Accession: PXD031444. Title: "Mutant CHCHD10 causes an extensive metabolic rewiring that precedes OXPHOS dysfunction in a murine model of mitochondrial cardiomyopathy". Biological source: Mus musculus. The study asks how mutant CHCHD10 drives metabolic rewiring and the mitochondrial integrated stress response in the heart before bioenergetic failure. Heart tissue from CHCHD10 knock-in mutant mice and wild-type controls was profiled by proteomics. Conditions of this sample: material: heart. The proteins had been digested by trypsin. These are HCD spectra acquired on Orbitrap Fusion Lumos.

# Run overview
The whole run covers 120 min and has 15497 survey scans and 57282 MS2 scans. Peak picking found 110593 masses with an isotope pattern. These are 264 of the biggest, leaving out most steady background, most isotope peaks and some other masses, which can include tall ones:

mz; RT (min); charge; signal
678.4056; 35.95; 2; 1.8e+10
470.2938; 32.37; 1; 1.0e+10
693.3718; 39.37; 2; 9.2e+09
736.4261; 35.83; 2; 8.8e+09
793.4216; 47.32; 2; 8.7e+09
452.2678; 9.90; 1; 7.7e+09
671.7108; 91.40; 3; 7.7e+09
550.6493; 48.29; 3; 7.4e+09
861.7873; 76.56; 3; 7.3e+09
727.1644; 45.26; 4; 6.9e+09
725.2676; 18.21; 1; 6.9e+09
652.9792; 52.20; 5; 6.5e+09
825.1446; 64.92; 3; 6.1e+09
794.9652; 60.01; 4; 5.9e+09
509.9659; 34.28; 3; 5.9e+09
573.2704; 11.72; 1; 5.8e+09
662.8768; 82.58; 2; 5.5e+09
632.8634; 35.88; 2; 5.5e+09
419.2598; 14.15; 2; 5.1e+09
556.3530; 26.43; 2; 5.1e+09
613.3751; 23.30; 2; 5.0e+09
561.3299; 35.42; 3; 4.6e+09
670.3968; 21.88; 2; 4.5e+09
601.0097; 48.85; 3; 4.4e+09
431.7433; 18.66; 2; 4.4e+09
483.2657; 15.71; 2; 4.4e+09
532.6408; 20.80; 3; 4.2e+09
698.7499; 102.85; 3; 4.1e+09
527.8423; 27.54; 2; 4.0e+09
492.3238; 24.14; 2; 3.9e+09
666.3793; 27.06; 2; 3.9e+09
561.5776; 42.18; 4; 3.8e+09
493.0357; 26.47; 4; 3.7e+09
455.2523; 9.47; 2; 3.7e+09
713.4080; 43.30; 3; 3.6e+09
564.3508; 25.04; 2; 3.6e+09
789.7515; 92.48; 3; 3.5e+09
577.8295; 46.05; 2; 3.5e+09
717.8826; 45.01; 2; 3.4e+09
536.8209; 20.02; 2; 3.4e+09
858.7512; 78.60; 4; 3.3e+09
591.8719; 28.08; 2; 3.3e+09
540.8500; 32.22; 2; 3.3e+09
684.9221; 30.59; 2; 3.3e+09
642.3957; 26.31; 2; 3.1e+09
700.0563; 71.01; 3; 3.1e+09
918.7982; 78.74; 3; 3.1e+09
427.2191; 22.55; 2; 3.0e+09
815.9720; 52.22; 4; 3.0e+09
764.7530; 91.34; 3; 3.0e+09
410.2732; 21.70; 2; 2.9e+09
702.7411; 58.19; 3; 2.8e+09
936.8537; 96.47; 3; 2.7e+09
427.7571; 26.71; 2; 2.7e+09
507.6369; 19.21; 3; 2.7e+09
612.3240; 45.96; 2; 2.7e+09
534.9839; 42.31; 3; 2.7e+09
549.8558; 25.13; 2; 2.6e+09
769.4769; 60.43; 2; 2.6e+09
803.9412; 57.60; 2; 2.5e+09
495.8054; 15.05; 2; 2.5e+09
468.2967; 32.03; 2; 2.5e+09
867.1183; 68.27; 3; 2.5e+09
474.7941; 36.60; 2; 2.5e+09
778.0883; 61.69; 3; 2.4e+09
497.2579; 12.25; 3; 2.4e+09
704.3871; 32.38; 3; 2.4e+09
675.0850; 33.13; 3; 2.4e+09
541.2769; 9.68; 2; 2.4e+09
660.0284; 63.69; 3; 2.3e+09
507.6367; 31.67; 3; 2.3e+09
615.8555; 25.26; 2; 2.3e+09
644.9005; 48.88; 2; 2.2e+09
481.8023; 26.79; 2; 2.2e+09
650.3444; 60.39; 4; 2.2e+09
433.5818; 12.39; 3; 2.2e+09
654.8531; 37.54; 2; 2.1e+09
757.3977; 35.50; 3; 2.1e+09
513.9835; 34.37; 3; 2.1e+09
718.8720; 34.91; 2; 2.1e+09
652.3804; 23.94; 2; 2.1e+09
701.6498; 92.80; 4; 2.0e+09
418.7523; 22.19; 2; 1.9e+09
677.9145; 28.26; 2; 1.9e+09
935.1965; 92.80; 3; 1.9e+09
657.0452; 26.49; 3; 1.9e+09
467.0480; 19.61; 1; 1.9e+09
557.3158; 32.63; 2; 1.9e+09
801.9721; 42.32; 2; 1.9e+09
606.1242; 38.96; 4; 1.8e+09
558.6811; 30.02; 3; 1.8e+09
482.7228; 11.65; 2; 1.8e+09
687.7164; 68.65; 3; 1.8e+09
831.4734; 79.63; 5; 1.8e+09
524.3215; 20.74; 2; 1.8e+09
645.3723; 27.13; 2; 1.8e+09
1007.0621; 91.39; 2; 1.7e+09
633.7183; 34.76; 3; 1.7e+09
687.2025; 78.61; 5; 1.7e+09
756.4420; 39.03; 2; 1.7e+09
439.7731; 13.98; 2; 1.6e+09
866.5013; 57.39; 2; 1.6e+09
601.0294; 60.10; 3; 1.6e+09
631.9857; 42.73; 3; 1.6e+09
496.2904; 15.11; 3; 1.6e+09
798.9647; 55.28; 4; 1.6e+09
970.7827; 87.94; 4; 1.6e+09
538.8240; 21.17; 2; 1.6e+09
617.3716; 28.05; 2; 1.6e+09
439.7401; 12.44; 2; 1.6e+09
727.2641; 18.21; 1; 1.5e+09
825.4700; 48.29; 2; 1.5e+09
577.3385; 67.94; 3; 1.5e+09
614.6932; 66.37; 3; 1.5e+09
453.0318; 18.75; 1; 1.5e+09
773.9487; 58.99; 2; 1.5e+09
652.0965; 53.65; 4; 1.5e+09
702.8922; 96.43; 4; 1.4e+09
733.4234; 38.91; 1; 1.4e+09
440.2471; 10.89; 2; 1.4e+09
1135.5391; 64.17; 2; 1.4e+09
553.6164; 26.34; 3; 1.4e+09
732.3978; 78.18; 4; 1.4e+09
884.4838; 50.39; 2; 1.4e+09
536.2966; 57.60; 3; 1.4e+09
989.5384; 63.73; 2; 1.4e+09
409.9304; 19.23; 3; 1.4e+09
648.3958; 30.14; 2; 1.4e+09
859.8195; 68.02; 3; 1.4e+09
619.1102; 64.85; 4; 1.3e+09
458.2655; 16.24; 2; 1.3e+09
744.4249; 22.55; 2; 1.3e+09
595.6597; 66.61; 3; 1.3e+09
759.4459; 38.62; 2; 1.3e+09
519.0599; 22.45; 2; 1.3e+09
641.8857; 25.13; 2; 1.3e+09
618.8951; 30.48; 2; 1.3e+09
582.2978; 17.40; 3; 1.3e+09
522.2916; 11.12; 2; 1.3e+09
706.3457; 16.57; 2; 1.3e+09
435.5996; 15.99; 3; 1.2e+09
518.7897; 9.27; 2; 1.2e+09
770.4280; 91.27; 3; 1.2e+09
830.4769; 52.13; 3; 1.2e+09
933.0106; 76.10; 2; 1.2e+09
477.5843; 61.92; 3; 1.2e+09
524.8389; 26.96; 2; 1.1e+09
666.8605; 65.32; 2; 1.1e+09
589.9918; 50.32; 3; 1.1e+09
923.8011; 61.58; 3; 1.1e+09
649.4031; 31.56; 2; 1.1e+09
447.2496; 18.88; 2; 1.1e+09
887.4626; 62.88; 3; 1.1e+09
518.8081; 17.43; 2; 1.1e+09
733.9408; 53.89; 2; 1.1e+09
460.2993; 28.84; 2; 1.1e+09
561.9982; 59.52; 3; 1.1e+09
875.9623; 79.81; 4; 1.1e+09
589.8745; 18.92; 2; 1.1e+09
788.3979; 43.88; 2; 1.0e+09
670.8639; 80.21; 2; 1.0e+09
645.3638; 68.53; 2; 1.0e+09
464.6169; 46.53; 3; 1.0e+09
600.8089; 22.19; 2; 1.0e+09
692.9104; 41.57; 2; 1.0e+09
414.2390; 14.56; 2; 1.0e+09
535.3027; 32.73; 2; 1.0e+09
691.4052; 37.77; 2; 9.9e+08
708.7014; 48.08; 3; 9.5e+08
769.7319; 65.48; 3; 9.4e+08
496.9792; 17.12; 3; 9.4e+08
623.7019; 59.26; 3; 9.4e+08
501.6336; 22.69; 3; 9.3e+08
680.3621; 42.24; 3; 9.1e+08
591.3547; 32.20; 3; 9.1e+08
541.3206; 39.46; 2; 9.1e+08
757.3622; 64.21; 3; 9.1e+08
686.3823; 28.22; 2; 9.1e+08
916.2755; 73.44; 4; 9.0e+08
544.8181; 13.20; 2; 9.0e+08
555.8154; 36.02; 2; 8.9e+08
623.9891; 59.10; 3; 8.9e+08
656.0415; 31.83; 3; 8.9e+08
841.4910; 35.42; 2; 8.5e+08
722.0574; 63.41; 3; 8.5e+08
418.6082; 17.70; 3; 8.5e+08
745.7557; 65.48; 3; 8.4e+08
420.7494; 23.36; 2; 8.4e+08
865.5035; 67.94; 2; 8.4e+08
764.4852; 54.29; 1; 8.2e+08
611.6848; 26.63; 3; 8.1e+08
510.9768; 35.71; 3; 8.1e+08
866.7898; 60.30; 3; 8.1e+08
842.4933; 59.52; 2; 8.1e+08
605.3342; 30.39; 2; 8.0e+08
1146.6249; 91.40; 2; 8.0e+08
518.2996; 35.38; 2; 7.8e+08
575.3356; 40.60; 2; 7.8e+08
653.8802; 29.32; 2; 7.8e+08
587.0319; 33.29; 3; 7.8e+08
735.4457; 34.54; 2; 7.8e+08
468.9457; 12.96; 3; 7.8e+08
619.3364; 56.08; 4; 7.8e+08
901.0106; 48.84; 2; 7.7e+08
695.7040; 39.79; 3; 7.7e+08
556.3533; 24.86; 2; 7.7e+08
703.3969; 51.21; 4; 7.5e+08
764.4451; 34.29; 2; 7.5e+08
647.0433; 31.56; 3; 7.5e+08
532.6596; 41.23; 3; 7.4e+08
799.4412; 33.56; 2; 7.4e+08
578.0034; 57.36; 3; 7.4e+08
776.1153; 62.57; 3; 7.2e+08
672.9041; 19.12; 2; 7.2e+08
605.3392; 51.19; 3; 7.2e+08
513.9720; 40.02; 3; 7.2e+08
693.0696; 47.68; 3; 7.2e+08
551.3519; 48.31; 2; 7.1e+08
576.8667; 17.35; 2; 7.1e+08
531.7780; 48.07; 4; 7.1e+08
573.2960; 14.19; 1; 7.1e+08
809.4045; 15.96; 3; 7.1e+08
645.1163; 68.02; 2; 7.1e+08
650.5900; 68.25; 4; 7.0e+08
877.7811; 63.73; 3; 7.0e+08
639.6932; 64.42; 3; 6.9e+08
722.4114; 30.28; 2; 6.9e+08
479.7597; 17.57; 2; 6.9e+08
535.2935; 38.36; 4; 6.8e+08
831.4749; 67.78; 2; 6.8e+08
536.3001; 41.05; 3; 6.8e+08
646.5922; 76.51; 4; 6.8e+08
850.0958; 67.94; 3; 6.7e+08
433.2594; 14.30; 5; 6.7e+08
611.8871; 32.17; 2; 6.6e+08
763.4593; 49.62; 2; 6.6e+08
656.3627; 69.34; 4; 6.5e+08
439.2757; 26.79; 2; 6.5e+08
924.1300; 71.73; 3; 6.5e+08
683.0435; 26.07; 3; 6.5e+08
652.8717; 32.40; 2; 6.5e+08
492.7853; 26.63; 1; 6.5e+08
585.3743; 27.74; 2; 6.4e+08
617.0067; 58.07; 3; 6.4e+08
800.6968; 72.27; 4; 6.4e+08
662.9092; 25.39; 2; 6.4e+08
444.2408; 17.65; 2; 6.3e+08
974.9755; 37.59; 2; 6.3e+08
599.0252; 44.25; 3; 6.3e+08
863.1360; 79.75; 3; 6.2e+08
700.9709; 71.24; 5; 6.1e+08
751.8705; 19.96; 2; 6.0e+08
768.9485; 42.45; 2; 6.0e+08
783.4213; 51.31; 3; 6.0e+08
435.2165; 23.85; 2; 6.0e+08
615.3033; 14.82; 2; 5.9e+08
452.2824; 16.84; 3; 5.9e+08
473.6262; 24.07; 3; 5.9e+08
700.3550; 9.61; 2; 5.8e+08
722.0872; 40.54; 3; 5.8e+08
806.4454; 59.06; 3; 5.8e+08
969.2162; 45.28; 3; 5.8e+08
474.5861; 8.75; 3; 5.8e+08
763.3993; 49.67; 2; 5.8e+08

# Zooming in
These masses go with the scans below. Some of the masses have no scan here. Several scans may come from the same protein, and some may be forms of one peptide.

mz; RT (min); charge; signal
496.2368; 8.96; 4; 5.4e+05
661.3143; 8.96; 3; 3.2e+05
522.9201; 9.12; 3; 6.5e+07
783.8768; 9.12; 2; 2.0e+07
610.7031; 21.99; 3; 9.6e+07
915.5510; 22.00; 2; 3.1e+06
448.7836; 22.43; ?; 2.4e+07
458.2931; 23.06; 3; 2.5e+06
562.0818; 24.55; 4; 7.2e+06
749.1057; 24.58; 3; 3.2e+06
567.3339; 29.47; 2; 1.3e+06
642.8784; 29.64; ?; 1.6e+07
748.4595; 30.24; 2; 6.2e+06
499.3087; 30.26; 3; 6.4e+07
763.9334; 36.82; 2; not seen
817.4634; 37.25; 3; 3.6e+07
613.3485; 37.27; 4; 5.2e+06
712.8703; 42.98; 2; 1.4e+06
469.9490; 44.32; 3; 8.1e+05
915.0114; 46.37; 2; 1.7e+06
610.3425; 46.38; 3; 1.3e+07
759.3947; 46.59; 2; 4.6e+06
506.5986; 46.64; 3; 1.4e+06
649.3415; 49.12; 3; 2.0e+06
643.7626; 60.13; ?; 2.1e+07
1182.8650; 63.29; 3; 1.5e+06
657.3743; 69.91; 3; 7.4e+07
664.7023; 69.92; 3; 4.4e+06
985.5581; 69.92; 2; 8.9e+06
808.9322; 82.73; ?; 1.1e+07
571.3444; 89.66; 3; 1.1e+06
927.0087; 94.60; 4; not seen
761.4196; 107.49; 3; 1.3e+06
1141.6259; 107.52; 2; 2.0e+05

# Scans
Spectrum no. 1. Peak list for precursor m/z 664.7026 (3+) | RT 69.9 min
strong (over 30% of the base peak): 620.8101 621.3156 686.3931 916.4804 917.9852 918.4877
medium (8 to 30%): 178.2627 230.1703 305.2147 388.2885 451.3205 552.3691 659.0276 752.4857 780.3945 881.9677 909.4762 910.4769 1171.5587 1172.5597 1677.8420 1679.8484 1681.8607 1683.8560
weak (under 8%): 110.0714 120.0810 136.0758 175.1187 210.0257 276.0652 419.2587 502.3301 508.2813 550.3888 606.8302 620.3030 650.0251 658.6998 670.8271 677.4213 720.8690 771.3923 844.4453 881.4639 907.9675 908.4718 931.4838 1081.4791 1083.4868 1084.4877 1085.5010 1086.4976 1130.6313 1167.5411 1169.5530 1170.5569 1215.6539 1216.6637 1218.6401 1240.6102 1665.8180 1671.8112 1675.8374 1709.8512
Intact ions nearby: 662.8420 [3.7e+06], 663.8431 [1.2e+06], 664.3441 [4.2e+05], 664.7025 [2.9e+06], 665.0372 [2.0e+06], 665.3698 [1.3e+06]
Assignments: 451.3205 [y1+]; 552.3691 [y2+]; 752.4857 [y4+]; 1130.6313 [y8+]; 686.3931 [y10++]; 419.2587 [b1+]; 621.3156 [b3+]; 1240.6102 [b9+]; 844.4453 [b5-H2O+]; 658.6998 [p-H2O+++]; 659.0276 [p-NH3+++]; 305.2147 [cleaved tag]
Rank 1: (+304.21)-NSDIQGALDSITK(+304.21) with a sodium ion in place of a proton (+21.982 Da); the site is not settled - 0.90
Source protein: Laminin subunit beta-1 (Lamb1, P02469)

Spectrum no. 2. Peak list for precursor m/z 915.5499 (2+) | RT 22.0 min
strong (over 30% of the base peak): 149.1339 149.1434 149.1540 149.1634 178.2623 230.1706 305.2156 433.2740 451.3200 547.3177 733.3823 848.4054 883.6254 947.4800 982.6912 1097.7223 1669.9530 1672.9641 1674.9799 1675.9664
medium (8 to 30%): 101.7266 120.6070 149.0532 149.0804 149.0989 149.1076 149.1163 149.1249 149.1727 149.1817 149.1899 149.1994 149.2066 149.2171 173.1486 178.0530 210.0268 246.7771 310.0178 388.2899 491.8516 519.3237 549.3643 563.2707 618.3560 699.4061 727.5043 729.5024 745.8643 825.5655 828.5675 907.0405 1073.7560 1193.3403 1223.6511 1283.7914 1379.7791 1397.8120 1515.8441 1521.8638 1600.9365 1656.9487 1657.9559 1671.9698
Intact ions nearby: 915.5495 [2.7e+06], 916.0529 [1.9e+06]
Assignments: 451.3200 [y1+]; 883.6254 [y2+]; 982.6912 [y3+]; 1097.7223 [y4+]; 549.3643 [y4++]; 1283.7914 [y6+]; 433.2740 [b1+]; 547.3177 [b2+]; 618.3560 [b3+]; 733.3823 [b4+]; 848.4054 [b5+]; 947.4800 [b6+]; 1379.7791 [b7+]; 519.3237 [a2+]; 907.0405 [p-NH3++]; 305.2156 [cleaved tag]
Rank 1: (+304.21)-QNADDVK(+304.21)K(+304.21) - 0.99
Source protein: Laminin subunit beta-1 (Lamb1, P02469)

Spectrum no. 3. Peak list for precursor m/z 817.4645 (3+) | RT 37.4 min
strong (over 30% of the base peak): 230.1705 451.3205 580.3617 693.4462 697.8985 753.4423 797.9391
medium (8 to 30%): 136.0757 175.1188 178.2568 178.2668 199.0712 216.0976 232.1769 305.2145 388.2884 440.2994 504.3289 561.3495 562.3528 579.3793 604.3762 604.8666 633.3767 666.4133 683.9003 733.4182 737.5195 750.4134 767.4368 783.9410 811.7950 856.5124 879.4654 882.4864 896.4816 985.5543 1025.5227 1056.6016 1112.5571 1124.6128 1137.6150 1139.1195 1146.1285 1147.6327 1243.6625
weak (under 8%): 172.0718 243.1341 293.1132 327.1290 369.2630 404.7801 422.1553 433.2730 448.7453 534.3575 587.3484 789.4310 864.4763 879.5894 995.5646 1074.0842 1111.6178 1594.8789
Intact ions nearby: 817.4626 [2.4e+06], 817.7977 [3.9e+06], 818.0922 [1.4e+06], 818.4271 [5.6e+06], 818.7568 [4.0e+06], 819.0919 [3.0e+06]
Assignments: 451.3205 [y1+]; 580.3617 [y2+]; 693.4462 [y3+]; 856.5124 [y4+]; 985.5543 [y5+]; 1056.6016 [y6+]; 737.5195 [b1+]; 369.2630 [b1++]; 404.7801 [b2++]; 879.5894 [b3+]; 440.2994 [b3++]; 504.3289 [b4++]; 561.3495 [b5++]; 604.8666 [b6++]; 633.3767 [b7++]; 697.8985 [b8++]; 733.4182 [b9++]; 1594.8789 [b10+]; 797.9391 [b10++]; 879.4654 [b11++]; 562.3528 [y2-H2O+]; 789.4310 [b10-NH3++]; 811.7950 [p-NH3+++]; 243.1341 [int IE]; 293.1132 [int EY]; 136.0757 [imm(Y)]; 305.2145 [cleaved tag]
Rank 1: (+304.21)-K(+304.21)AAQNSGEAEYIEK(+304.21) - 0.99
Source protein: Laminin subunit beta-1 (Lamb1, P02469)

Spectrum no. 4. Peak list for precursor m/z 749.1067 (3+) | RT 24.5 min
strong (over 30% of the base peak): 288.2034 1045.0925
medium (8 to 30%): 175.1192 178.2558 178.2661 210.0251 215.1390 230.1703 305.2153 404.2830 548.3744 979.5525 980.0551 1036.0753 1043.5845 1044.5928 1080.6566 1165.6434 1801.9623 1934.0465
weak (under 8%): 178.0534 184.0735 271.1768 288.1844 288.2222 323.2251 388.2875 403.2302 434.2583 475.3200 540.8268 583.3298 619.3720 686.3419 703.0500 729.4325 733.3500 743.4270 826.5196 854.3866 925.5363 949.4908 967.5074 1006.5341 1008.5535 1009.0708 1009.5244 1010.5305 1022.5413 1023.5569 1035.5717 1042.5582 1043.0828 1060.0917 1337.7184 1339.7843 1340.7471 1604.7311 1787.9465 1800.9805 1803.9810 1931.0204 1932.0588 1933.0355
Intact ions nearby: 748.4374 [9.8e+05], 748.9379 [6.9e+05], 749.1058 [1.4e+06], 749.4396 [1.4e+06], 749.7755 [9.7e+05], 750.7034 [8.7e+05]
Assignments: 175.1192 [y1+]; 288.2034 [y2+]; 403.2302 [y3+]; 733.3500 [y6+]; 1165.6434 [y7+]; 583.3298 [y7++]; 434.2583 [b1+]; 1080.6566 [b4+]; 540.8268 [b4++]; 979.5525 [b9++]; 271.1768 [y2-NH3+]; 743.4270 [p-NH3+++]; 305.2153 [cleaved tag]; 980.0551 [b9++ isotope]
Rank 1: (+304.21)-EK(+304.21)VDK(+304.21)SNEDLR - 0.99
Source protein: Laminin subunit beta-1 (Lamb1, P02469)

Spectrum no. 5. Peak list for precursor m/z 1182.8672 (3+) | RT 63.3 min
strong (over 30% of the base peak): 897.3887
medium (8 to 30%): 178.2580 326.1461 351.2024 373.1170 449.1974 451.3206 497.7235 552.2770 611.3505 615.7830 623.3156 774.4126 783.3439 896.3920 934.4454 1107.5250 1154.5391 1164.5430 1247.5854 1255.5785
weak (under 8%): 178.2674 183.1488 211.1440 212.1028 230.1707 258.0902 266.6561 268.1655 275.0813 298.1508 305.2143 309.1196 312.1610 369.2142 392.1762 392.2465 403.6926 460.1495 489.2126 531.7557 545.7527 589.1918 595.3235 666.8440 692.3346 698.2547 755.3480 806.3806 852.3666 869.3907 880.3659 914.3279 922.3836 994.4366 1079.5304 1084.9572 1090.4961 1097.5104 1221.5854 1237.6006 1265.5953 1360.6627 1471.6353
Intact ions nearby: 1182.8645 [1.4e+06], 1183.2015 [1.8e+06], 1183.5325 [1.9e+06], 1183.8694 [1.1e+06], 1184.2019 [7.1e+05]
Assignments: 451.3206 [y1+]; 611.3505 [y2+]; 774.4126 [y3+]; 934.4454 [y4+]; 1097.5104 [y5+]; 1154.5391 [y6+]; 1255.5785 [y7+]; 922.3836 [y12++]; 1084.9572 [y16++]; 392.2465 [b1+]; 552.2770 [b2+]; 623.3156 [b3+]; 783.3439 [b4+]; 897.3887 [b5+]; 994.4366 [b6+]; 1107.5250 [b7+]; 1164.5430 [b8+]; 1265.5953 [b9+]; 880.3659 [b5-NH3+]; 1090.4961 [b7-NH3+]; 1247.5854 [b9-H2O+]; 1360.6627 [b10-H2O+]; 595.3235 [a3+]; 755.3480 [a4+]; 869.3907 [a5+]; 1079.5304 [a7+]; 1237.6006 [a9+]; 183.1488 [int PL-CO]; 211.1440 [int PL]; 212.1028 [int NP]; 258.0902 [int PC(+57.02)]; 268.1655 [int PLG]; 275.0813 [int C(+57.02)N]; 326.1461 [int PGGN]; 369.2142 [int PLGT]; 373.1170 [int PC(+57.02)D]; 460.1495 [int PC(+57.02)DS]; 589.1918 [int PC(+57.02)DSE]; 305.2143 [cleaved tag]
Rank 1: (+304.21)-SC(+57.02)AC(+57.02)NPLGTIPGGNPC(+57.02)DSETGYC(+57.02)YC(+57.02)K(+304.21) - 0.99
Source protein: Laminin subunit beta-1 (Lamb1, P02469)

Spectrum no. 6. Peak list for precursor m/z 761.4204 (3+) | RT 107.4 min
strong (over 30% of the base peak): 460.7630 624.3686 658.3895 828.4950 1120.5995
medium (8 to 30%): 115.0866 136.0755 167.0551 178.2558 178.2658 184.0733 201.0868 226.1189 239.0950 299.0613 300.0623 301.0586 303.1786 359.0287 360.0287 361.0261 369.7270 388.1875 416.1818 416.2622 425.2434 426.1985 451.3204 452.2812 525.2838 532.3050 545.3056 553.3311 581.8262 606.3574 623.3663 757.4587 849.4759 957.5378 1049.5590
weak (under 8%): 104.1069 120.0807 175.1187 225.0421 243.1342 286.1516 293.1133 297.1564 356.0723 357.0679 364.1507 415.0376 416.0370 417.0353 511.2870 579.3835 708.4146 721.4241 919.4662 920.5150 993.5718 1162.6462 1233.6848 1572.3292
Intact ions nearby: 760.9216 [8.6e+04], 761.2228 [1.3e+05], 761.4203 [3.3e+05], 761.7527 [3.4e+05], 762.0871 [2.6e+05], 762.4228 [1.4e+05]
Assignments: 175.1187 [y1+]; 303.1786 [y2+]; 416.2622 [y3+]; 545.3056 [y4+]; 658.3895 [y5+]; 757.4587 [y6+]; 828.4950 [y7+]; 957.5378 [y8+]; 1120.5995 [y9+]; 1233.6848 [y10+]; 452.2812 [b1+]; 553.3311 [b2+]; 624.3686 [b3+]; 721.4241 [b4+]; 849.4759 [b5+]; 920.5150 [b6+]; 1049.5590 [b7+]; 1162.6462 [b8+]; 286.1516 [y2-NH3+]; 606.3574 [b3-H2O+]; 201.0868 [int AE]; 226.1189 [int PQ]; 243.1342 [int EL]; 293.1133 [int YE]; 297.1564 [int APQ]; 364.1507 [int YEA]; 426.1985 [int PQAE]; 120.0807 [imm(F)]; 136.0755 [imm(Y)]
Rank 1: (+304.21)-FTAPQAELYEAVLEIQR - 0.99
Source protein: Xaa-Pro aminopeptidase 3 (Xpnpep3, B7ZMP1)

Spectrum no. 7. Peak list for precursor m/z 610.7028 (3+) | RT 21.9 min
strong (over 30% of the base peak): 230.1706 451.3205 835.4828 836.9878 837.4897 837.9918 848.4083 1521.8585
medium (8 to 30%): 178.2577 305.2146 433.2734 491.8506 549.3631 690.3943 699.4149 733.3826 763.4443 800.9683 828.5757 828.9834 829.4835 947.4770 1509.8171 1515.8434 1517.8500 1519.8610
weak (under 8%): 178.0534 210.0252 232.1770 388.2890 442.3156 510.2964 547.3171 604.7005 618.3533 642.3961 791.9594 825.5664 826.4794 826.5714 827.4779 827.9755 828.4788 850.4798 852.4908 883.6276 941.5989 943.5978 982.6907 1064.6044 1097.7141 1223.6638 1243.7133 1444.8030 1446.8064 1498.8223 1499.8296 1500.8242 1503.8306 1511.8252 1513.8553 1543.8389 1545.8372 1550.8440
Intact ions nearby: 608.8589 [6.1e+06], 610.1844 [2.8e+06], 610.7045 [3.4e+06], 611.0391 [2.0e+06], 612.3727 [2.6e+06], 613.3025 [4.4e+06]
The same neutral mass as scan 2, at another charge and at about the same time. The peaks in common include scan 2's b4+, b5+, b6+, y1+, y2+, y3+, y4+ and y4++.
Assignments: 451.3205 [y1+]; 883.6276 [y2+]; 442.3156 [y2++]; 982.6907 [y3+]; 491.8506 [y3++]; 1097.7141 [y4+]; 549.3631 [y4++]; 642.3961 [y6++]; 699.4149 [y7++]; 433.2734 [b1+]; 547.3171 [b2+]; 618.3533 [b3+]; 733.3826 [b4+]; 848.4083 [b5+]; 947.4770 [b6+]; 690.3943 [b7++]; 604.7005 [p-H2O+++]; 305.2146 [cleaved tag]
Rank 1: (+304.21)-QNADDVK(+304.21)K(+304.21) - 0.99
Source protein: Laminin subunit beta-1 (Lamb1, P02469)

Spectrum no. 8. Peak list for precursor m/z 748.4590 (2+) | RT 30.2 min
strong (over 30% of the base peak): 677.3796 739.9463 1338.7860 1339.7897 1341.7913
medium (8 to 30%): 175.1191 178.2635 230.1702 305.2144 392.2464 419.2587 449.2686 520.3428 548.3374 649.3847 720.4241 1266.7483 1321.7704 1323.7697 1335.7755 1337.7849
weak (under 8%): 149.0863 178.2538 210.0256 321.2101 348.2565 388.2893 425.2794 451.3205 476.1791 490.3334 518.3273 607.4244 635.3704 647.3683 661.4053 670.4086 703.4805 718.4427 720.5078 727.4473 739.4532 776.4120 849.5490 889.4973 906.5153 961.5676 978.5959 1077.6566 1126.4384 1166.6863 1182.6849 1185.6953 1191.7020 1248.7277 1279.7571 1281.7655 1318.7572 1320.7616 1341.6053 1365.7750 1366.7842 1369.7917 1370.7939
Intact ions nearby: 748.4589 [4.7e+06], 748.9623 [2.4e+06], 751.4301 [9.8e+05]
Assignments: 175.1191 [y1+]; 607.4244 [y2+]; 720.5078 [y3+]; 849.5490 [y4+]; 425.2794 [y4++]; 978.5959 [y5+]; 1077.6566 [y6+]; 419.2587 [b1+]; 518.3273 [b2+]; 647.3683 [b3+]; 776.4120 [b4+]; 889.4973 [b5+]; 661.4053 [b6++]; 703.4805 [y3-NH3+]; 961.5676 [y5-NH3+]; 490.3334 [a2+]; 739.4532 [p-H2O++]; 739.9463 [p-NH3++]; 305.2144 [cleaved tag]
Rank 1: (+304.21)-NVEELK(+304.21)R - 0.99
Source protein: Laminin subunit beta-1 (Lamb1, P02469)

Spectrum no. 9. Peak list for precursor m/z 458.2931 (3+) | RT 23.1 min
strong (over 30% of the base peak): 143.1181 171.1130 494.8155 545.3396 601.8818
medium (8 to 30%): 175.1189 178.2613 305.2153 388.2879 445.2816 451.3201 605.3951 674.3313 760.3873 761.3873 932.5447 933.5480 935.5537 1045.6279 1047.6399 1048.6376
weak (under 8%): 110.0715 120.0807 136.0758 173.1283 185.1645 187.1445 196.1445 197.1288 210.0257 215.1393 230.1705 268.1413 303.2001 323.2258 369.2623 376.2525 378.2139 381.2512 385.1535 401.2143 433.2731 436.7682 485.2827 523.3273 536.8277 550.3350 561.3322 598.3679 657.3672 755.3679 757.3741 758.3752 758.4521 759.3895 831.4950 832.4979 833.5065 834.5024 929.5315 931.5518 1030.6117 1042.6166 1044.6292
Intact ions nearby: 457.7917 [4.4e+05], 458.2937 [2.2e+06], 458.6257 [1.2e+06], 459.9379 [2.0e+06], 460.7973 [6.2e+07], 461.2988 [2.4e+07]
Assignments: 451.3201 [y1+]; 605.3951 [y3+]; 303.2001 [y3++]; 381.2512 [y4++]; 445.2816 [y5++]; 494.8155 [y6++]; 545.3396 [y7++]; 601.8818 [y8++]; 171.1130 [b2+]; 436.7682 [y5-NH3++]; 536.8277 [y7-NH3++]; 143.1181 [a2+]; 187.1445 [int IT-CO]; 197.1288 [int IT-H2O]; 215.1393 [int IT]; 485.2827 [int TVQR]; 305.2153 [cleaved tag]
Rank 1: AVITVQRPGK(+304.21) - 0.99
Source protein: Laminin subunit beta-1 (Lamb1, P02469)

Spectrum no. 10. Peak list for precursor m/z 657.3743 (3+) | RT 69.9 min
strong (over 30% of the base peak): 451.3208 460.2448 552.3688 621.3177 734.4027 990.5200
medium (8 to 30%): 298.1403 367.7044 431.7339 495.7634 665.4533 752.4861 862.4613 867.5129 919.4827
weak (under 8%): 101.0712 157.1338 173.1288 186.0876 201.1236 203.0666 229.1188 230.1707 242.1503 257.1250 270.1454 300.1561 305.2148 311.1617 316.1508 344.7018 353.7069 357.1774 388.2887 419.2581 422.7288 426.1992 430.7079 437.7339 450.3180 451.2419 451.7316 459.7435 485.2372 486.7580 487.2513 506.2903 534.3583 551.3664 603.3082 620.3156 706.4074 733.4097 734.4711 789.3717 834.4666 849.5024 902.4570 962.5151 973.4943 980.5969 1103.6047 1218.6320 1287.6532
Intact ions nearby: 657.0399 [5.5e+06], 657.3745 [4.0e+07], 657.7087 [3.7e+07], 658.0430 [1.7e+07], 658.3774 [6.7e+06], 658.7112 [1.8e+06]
Against scan 1, the neutral mass is about 21.98 Da lighter. Recurring here: scan 1's b1+, b3+, y1+, y2+ and y4+. Moved by the same mass: that scan's b9+ to 1218.6320.
Assignments: 451.3208 [y1+]; 552.3688 [y2+]; 665.4533 [y3+]; 752.4861 [y4+]; 867.5129 [y5+]; 980.5969 [y6+]; 419.2581 [b1+]; 506.2903 [b2+]; 621.3177 [b3+]; 734.4027 [b4+]; 862.4613 [b5+]; 919.4827 [b6+]; 990.5200 [b7+]; 1103.6047 [b8+]; 1218.6320 [b9+]; 534.3583 [y2-H2O+]; 734.4711 [y4-H2O+]; 849.5024 [y5-H2O+]; 603.3082 [b3-H2O+]; 902.4570 [b6-NH3+]; 973.4943 [b7-NH3+]; 1287.6532 [b10-H2O+]; 706.4074 [a4+]; 834.4666 [a5+]; 173.1288 [int SI-CO]; 186.0876 [int QG]; 201.1236 [int SI]; 203.0666 [int SD]; 229.1188 [int DI]; 242.1503 [int IQ]; 257.1250 [int QGA]; 298.1403 [int SDI-H2O]; 300.1561 [int ALD]; 316.1508 [int SDI]; 357.1774 [int DIQ]; 101.0712 [imm(Q)]; 305.2148 [cleaved tag]
Rank 1: (+304.21)-NSDIQGALDSITK(+304.21) - 0.99
Source protein: Laminin subunit beta-1 (Lamb1, P02469)

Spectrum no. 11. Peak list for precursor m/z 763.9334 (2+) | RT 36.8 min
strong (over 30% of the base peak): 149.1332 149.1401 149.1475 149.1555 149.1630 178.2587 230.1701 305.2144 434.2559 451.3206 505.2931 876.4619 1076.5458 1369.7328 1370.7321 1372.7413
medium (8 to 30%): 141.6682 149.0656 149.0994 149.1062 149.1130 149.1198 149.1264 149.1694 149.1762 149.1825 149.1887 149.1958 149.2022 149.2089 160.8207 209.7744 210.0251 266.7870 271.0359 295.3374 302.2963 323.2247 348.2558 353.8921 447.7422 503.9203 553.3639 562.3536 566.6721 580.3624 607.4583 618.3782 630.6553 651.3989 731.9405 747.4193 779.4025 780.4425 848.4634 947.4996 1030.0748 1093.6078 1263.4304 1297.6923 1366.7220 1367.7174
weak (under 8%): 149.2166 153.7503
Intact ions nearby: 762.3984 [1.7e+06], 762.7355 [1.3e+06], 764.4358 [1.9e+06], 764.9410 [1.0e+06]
Assignments: 451.3206 [y1+]; 580.3624 [y2+]; 651.3989 [y3+]; 780.4425 [y4+]; 1093.6078 [y7+]; 434.2559 [b1+]; 505.2931 [b2+]; 618.3782 [b3+]; 747.4193 [b4+]; 876.4619 [b5+]; 947.4996 [b6+]; 1076.5458 [b7+]; 562.3536 [y2-H2O+]; 848.4634 [a5+]; 305.2144 [cleaved tag]
Rank 1: (+304.21)-EALEEAEK(+304.21) - 0.99
Source protein: Laminin subunit beta-1 (Lamb1, P02469)

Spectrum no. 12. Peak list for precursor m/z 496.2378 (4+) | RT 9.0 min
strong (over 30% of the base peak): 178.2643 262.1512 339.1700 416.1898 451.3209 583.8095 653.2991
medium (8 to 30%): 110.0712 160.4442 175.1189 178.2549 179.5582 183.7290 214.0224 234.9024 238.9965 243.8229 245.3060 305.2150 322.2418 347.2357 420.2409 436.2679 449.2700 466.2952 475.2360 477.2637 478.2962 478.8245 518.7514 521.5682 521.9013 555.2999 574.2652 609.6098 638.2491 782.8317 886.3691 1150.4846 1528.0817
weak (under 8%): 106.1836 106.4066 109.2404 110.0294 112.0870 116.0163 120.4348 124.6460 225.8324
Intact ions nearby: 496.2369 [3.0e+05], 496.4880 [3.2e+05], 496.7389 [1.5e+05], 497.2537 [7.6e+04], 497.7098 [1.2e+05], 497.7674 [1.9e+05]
Assignments: 175.1189 [y1+]; 262.1512 [y2+]; 339.1700 [y6++]; 521.5682 [y16+++]; 420.2409 [b1+]; 477.2637 [b2+]; 475.2360 [b7++]; 518.7514 [b8++]; 653.2991 [b11++]; 574.2652 [b15+++]; 416.1898 [y4-H2O+]; 449.2700 [a2+]; 112.0870 [imm(R-NH3)]; 305.2150 [cleaved tag]; 521.9013 [y16+++ isotope]
Rank 1: (+304.21)-DGGSRGDSPGDSRGDSR - 0.90
Source protein: Fibrinogen alpha chain (Fga, E9PV24)

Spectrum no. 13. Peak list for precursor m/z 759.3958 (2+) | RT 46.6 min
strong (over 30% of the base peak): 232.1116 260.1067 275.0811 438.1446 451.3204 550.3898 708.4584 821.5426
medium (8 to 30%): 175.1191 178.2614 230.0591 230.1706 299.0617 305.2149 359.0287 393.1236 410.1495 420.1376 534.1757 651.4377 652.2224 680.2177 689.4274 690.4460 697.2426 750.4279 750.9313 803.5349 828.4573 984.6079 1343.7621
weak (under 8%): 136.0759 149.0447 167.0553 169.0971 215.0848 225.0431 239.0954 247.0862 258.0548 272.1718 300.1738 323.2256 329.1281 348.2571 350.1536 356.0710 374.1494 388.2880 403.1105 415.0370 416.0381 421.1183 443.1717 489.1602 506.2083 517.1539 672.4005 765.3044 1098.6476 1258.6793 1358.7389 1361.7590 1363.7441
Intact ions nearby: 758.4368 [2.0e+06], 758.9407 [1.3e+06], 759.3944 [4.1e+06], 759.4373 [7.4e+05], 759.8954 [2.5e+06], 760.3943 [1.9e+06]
Assignments: 451.3204 [y1+]; 550.3898 [y2+]; 651.4377 [y3+]; 708.4584 [y4+]; 821.5426 [y5+]; 984.6079 [y6+]; 1098.6476 [y7+]; 1258.6793 [y8+]; 260.1067 [b2+]; 420.1376 [b3+]; 534.1757 [b4+]; 697.2426 [b5+]; 690.4460 [y4-H2O+]; 803.5349 [y5-H2O+]; 517.1539 [b4-NH3+]; 680.2177 [b5-NH3+]; 232.1116 [a2+]; 247.0862 [int C(+57.02)N-CO]; 275.0811 [int C(+57.02)N]; 374.1494 [int VC(+57.02)N]; 438.1446 [int C(+57.02)NY]; 136.0759 [imm(Y)]; 305.2149 [cleaved tag]
Rank 1: C(+57.02)VC(+57.02)NYLGTVK(+304.21) - 0.99
Source protein: Laminin subunit beta-1 (Lamb1, P02469)

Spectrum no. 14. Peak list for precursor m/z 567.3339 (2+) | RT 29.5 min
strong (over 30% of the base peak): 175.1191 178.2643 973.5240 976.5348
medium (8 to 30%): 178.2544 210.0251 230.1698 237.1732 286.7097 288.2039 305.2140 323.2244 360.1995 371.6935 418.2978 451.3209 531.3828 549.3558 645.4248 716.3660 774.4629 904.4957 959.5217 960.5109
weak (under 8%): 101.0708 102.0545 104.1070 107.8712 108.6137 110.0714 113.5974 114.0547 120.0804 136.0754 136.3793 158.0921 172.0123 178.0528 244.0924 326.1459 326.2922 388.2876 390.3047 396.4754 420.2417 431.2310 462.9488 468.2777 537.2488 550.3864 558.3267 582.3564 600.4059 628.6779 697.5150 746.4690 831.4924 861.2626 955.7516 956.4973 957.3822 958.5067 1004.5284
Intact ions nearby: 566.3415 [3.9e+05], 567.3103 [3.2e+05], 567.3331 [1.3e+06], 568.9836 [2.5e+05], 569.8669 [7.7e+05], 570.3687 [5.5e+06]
Assignments: 175.1191 [y1+]; 360.1995 [y3+]; 716.3660 [y6+]; 418.2978 [b1+]; 531.3828 [b2+]; 645.4248 [b3+]; 774.4629 [b4+]; 831.4924 [b5+]; 158.0921 [y1-NH3+]; 390.3047 [a1+]; 746.4690 [a4+]; 558.3267 [p-H2O++]; 101.0708 [imm(Q)]; 102.0545 [imm(E)]; 305.2140 [cleaved tag]
Rank 1: (+304.21)-LLNEGQR - 0.70; alternatively another sequence or form - 0.30
Source protein: Dipeptidyl peptidase 2 (Dpp7, Q9ET22), if the peptide is right

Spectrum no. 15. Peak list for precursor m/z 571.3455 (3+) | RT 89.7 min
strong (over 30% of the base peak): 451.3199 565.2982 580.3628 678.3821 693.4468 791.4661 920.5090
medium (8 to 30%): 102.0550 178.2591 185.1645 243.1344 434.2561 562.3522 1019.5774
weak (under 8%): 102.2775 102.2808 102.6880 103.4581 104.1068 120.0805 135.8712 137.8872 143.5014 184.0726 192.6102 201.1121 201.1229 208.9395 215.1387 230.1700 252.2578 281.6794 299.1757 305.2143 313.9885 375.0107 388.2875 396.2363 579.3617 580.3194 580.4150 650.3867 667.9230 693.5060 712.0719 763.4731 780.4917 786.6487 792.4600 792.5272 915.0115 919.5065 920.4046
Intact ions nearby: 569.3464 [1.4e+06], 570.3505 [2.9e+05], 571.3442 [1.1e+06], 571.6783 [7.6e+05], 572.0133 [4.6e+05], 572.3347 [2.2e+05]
Assignments: 451.3199 [y1+]; 580.3628 [y2+]; 693.4468 [y3+]; 434.2561 [b1+]; 565.2982 [b2+]; 678.3821 [b3+]; 791.4661 [b4+]; 920.5090 [b5+]; 1019.5774 [b6+]; 562.3522 [y2-H2O+]; 281.6794 [y2-H2O++]; 650.3867 [a3+]; 763.4731 [a4+]; 215.1387 [int IE-CO]; 243.1344 [int IE]; 102.0550 [imm(E)]; 305.2143 [cleaved tag]
Rank 1: (+304.21)-EMLIEVIEK(+304.21) - 0.99
Source protein: AP-3 complex subunit beta-1 (Ap3b1, Q9Z1T1)

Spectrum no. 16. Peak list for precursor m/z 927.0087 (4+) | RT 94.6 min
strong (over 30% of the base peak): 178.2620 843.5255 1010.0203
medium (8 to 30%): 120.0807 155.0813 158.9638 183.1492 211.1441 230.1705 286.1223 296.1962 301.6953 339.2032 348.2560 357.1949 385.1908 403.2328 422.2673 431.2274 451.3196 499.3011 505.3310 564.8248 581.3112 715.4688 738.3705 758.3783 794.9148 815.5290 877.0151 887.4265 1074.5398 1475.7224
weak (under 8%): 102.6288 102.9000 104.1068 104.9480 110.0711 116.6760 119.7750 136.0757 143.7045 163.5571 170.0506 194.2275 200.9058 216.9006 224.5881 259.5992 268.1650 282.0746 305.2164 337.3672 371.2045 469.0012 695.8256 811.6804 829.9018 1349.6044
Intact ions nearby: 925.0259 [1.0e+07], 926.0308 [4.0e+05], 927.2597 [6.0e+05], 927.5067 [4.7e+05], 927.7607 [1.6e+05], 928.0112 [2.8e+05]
Assignments: 451.3196 [y1+]; 1475.7224 [y10+]; 738.3705 [y10++]; 794.9148 [y11++]; 1010.0203 [y15++]; 1074.5398 [y16++]; 505.3310 [b2+]; 715.4688 [b4+]; 843.5255 [b5+]; 815.5290 [a5+]; 268.1650 [int PGI]; 339.2032 [int PLQ]; 431.2274 [int PGIY]; 136.0757 [imm(Y)]; 305.2164 [cleaved tag]
Rank 1: (+304.21)-SLPLQPGM(+15.99)VITVEPGIYIPEDDRDAPEK(+304.21) as its M+1 isotope - 0.70; alternatively (+304.21)-SLPLQP(+15.99)GMVITVEPGIYIPEDDRDAPEK(+304.21) as its M+1 isotope - 0.15
Localization is not certain.
Source protein: Xaa-Pro aminopeptidase 3 (Xpnpep3, B7ZMP1)

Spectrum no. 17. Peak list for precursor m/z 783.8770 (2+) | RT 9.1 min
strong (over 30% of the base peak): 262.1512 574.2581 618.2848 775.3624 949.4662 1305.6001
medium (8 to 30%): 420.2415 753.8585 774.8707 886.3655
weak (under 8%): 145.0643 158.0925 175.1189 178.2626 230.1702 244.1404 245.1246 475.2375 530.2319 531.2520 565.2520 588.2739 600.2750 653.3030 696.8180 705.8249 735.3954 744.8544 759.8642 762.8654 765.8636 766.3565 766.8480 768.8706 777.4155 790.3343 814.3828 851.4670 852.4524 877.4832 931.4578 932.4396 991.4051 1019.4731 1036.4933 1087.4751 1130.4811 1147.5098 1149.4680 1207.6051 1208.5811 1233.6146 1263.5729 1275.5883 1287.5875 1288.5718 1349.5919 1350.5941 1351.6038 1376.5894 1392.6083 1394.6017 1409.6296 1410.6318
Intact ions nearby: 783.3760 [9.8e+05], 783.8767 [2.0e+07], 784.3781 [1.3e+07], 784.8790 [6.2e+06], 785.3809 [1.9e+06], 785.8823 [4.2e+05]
Compared with scan 12, this peptide measures about 415.18 Da lighter. The peaks in common include that scan's b1+, b7++, b11++, y1+ and y2+.
Assignments: 175.1189 [y1+]; 262.1512 [y2+]; 531.2520 [y5+]; 618.2848 [y6+]; 790.3343 [y8+]; 1147.5098 [y12+]; 574.2581 [y12++]; 420.2415 [b1+]; 777.4155 [b5+]; 949.4662 [b7+]; 475.2375 [b7++]; 1036.4933 [b8+]; 1305.6001 [b11+]; 653.3030 [b11++]; 696.8180 [b12++]; 158.0925 [y1-NH3+]; 244.1404 [y2-H2O+]; 245.1246 [y2-NH3+]; 600.2750 [y6-H2O+]; 1130.4811 [y12-NH3+]; 565.2520 [y12-H2O++]; 931.4578 [b7-H2O+]; 932.4396 [b7-NH3+]; 1019.4731 [b8-NH3+]; 1287.5875 [b11-H2O+]; 1288.5718 [b11-NH3+]; 774.8707 [p-H2O++]; 775.3624 [p-NH3++]
Rank 1: (+304.21)-DGGSRGDSPGDSR - 0.99
Source protein: Fibrinogen alpha chain (Fga, E9PV24)

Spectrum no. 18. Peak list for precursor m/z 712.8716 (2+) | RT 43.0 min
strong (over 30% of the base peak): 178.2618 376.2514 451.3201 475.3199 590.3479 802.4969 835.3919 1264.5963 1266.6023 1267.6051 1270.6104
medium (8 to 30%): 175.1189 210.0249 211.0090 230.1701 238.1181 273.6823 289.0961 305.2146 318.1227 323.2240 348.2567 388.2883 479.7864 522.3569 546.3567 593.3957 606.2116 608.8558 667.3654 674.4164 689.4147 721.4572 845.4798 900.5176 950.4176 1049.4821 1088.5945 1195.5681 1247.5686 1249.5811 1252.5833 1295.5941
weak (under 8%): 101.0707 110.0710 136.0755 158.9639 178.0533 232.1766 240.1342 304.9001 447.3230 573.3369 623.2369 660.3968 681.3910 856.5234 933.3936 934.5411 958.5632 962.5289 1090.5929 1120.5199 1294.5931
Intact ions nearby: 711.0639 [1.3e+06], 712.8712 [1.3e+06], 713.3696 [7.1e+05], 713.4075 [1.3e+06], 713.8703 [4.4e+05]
Assignments: 175.1189 [y1+]; 623.2369 [y4+]; 835.3919 [y6+]; 950.4176 [y7+]; 1049.4821 [y8+]; 376.2514 [b1+]; 475.3199 [b2+]; 590.3479 [b3+]; 689.4147 [b4+]; 802.4969 [b5+]; 962.5289 [b6+]; 1090.5929 [b7+]; 318.1227 [y2-NH3+]; 606.2116 [y4-NH3+]; 933.3936 [y7-NH3+]; 348.2567 [a1+]; 447.3230 [a2+]; 934.5411 [a6+]; 101.0707 [imm(Q)]; 305.2146 [cleaved tag]
Rank 1: (+304.21)-AVDVLC(+57.02)QC(+57.02)R - 0.99
Source protein: E3 ubiquitin-protein ligase ARIH1 (Arih1, Q9Z1K5)
Probably co-isolated: (+304.21)-AVAQGNLSSADVQAAK(+304.21) (3+, m/z 713.41): 451.3201 [y1+]; 522.3569 [y2+]; 546.3567 [b3+]; 593.3957 [y3+]; 674.4164 [b4+]; 721.4572 [y4+]; 845.4798 [b6+]; 958.5632 [b7+]

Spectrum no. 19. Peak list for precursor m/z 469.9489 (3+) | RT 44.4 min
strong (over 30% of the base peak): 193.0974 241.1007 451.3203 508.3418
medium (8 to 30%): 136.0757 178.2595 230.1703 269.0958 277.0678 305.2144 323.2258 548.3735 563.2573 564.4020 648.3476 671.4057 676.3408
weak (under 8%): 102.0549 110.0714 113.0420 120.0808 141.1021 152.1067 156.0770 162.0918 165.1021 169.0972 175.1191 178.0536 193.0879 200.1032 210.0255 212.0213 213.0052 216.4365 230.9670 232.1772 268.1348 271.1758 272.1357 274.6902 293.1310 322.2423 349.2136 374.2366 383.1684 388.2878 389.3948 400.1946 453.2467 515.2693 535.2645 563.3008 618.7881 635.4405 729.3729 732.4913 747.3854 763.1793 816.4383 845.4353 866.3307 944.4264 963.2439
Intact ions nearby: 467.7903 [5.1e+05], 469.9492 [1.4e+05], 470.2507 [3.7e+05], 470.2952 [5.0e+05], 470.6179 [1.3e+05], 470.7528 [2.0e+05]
Assignments: 451.3203 [y1+]; 564.4020 [y2+]; 635.4405 [y3+]; 732.4913 [y4+]; 272.1357 [b2+]; 400.1946 [b3+]; 563.2573 [b4+]; 676.3408 [b5+]; 383.1684 [b3-NH3+]; 535.2645 [a4+]; 648.3476 [a5+]; 136.0757 [imm(Y)]; 305.2144 [cleaved tag]
Rank 1: DRQYLPALK(+304.21) - 0.99
Source protein: Fibrinogen alpha chain (Fga, E9PV24)

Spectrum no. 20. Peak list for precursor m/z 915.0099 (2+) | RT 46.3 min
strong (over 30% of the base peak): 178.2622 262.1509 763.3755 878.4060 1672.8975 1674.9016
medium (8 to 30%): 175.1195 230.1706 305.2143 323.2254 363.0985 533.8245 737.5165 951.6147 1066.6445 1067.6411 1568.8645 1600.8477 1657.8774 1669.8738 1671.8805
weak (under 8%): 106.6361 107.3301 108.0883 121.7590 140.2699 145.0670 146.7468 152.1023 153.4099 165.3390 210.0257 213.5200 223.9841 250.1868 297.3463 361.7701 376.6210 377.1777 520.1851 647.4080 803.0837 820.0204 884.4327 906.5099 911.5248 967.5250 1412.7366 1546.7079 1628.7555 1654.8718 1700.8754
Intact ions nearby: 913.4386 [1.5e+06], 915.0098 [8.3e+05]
Assignments: 175.1195 [y1+]; 262.1509 [y2+]; 377.1777 [y3+]; 763.3755 [y6+]; 878.4060 [y7+]; 737.5165 [b1+]; 951.6147 [b3+]; 1066.6445 [b4+]; 1654.8718 [b9+]; 520.1851 [y4-NH3+]; 906.5099 [p-NH3++]; 363.0985 [int C(+57.02)DS]; 305.2143 [cleaved tag]
Rank 1: (+304.21)-K(+304.21)VDDIIC(+57.02)DSR - 0.99
Source protein: Laminin subunit beta-1 (Lamb1, P02469)

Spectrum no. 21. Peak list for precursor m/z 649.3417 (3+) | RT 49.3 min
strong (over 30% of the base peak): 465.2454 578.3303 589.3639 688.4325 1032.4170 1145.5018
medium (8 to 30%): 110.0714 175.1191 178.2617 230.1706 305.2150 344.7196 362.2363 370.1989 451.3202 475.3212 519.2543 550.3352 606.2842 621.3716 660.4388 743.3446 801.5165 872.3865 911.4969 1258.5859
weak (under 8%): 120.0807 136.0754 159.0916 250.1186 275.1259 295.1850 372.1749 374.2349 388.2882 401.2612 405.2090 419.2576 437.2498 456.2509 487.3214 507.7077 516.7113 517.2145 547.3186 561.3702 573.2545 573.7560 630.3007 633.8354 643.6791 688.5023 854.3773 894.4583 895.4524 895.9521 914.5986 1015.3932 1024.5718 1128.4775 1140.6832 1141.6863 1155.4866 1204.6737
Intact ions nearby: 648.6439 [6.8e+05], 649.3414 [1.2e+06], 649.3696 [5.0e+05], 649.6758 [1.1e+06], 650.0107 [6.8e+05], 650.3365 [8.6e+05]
Assignments: 175.1191 [y1+]; 405.2090 [y3+]; 519.2543 [y4+]; 606.2842 [y5+]; 743.3446 [y6+]; 372.1749 [y6++]; 872.3865 [y7+]; 1032.4170 [y8+]; 516.7113 [y8++]; 1145.5018 [y9+]; 573.2545 [y9++]; 1258.5859 [y10+]; 362.2363 [b1+]; 475.3212 [b2+]; 589.3639 [b3+]; 688.4325 [b4+]; 801.5165 [b5+]; 914.5986 [b6+]; 854.3773 [y7-H2O+]; 1015.3932 [y8-NH3+]; 507.7077 [y8-H2O++]; 1128.4775 [y9-NH3+]; 561.3702 [a3+]; 660.4388 [a4+]; 110.0714 [imm(H)]; 305.2150 [cleaved tag]; 517.2145 [y8++ isotope]; 573.7560 [y9++ isotope]
Rank 1: (+304.21)-GINVILC(+57.02)EHSNTER - 0.99
Source protein: NIF3-like protein 1 (Nif3l1, Q9EQ80)

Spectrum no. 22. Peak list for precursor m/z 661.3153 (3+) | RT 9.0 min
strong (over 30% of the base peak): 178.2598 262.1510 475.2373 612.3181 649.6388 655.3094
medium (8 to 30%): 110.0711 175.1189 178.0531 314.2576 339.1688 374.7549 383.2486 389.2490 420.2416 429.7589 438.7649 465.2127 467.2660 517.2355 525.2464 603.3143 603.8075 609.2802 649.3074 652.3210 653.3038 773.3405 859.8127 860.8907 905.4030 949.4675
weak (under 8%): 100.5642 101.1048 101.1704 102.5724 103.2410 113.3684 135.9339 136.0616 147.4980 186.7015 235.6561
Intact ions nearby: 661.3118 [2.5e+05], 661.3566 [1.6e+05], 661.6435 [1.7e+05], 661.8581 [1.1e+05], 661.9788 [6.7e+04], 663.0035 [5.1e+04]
The same neutral mass as scan 12, in a different charge state and at about the same time. Shared peaks include scan 12's b1+, b7++, b11++, y1+, y2+ and y6++.
Assignments: 175.1189 [y1+]; 262.1510 [y2+]; 339.1688 [y6++]; 517.2355 [y10++]; 420.2416 [b1+]; 949.4675 [b7+]; 475.2373 [b7++]; 653.3038 [b11++]; 860.8907 [b15++]; 773.3405 [y16-NH3++]; 655.3094 [p-H2O+++]
Rank 1: (+304.21)-DGGSRGDSPGDSRGDSR - 0.90
Source protein: Fibrinogen alpha chain (Fga, E9PV24)

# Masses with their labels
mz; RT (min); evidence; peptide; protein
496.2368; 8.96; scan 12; (+304.21)-DGGSRGDSPGDSRGDSR; Fga
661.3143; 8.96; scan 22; (+304.21)-DGGSRGDSPGDSRGDSR; Fga
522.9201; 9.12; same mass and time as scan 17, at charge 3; (+304.21)-DGGSRGDSPGDSR; Fga
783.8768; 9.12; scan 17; (+304.21)-DGGSRGDSPGDSR; Fga
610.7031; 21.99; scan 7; (+304.21)-QNADDVK(+304.21)K(+304.21); Lamb1
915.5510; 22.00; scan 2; (+304.21)-QNADDVK(+304.21)K(+304.21); Lamb1
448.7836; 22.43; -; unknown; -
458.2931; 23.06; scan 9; AVITVQRPGK(+304.21); Lamb1
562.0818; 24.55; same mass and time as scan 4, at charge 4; (+304.21)-EK(+304.21)VDK(+304.21)SNEDLR; Lamb1
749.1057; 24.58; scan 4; (+304.21)-EK(+304.21)VDK(+304.21)SNEDLR; Lamb1
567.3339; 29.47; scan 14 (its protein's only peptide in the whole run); (+304.21)-LLNEGQR (uncertain); Dpp7, if the peptide is right (rests on one peptide)
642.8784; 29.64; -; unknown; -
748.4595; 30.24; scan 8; (+304.21)-NVEELK(+304.21)R; Lamb1
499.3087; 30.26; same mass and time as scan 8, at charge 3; (+304.21)-NVEELK(+304.21)R; Lamb1
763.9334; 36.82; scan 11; (+304.21)-EALEEAEK(+304.21); Lamb1
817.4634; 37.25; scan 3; (+304.21)-K(+304.21)AAQNSGEAEYIEK(+304.21); Lamb1
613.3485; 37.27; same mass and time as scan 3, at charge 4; (+304.21)-K(+304.21)AAQNSGEAEYIEK(+304.21); Lamb1
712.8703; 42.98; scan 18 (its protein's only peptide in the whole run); (+304.21)-AVDVLC(+57.02)QC(+57.02)R; Arih1 (rests on one peptide)
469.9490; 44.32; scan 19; DRQYLPALK(+304.21); Fga
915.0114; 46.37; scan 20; (+304.21)-K(+304.21)VDDIIC(+57.02)DSR; Lamb1
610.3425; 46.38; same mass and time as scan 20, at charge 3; (+304.21)-K(+304.21)VDDIIC(+57.02)DSR; Lamb1
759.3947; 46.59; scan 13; C(+57.02)VC(+57.02)NYLGTVK(+304.21); Lamb1
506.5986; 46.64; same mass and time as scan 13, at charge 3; C(+57.02)VC(+57.02)NYLGTVK(+304.21); Lamb1
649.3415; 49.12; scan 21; (+304.21)-GINVILC(+57.02)EHSNTER; Nif3l1
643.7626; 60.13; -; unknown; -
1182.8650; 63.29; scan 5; (+304.21)-SC(+57.02)AC(+57.02)NPLGTIPGGNPC(+57.02)DSETGYC(+57.02)YC(+57.02)K(+304.21); Lamb1
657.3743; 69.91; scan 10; (+304.21)-NSDIQGALDSITK(+304.21); Lamb1
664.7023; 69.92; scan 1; (+304.21)-NSDIQGALDSITK(+304.21), carrying a sodium ion in place of a proton (+21.982 Da) at an undetermined site; Lamb1
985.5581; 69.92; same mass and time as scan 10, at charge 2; (+304.21)-NSDIQGALDSITK(+304.21); Lamb1
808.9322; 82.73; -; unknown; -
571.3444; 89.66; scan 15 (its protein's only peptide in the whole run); (+304.21)-EMLIEVIEK(+304.21); Ap3b1 (rests on one peptide)
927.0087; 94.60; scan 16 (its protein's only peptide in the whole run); (+304.21)-SLPLQPGM(+15.99)VITVEPGIYIPEDDRDAPEK(+304.21) as its M+1 isotope (site uncertain); Xpnpep3 (rests on one peptide)
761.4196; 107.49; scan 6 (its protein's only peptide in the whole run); (+304.21)-FTAPQAELYEAVLEIQR; Xpnpep3 (rests on one peptide)
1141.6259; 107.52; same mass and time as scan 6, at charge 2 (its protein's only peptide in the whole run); (+304.21)-FTAPQAELYEAVLEIQR; Xpnpep3 (rests on one peptide)

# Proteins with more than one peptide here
- Scans 1, 2, 3, 4, 5, 7, 8, 9, 10, 11, 13 and 20: 10 peptides of Laminin subunit beta-1 (Lamb1, P02469). These scans cover residues 184-193, 457-482, 627-636, 1028-1037, 1311-1323, 1491-1501, 1597-1604, 1654-1674 and 1681-1688 of its 1786 residues.
- Scans 6 and 16: 2 peptides of Xaa-Pro aminopeptidase 3 (Xpnpep3, B7ZMP1). These scans cover residues 353-369 and 438-465 of its 506 residues.
- Scans 12, 17, 19 and 22: 3 peptides of Fibrinogen alpha chain (Fga, E9PV24). These scans cover residues 218-226 and 268-284 of its 789 residues.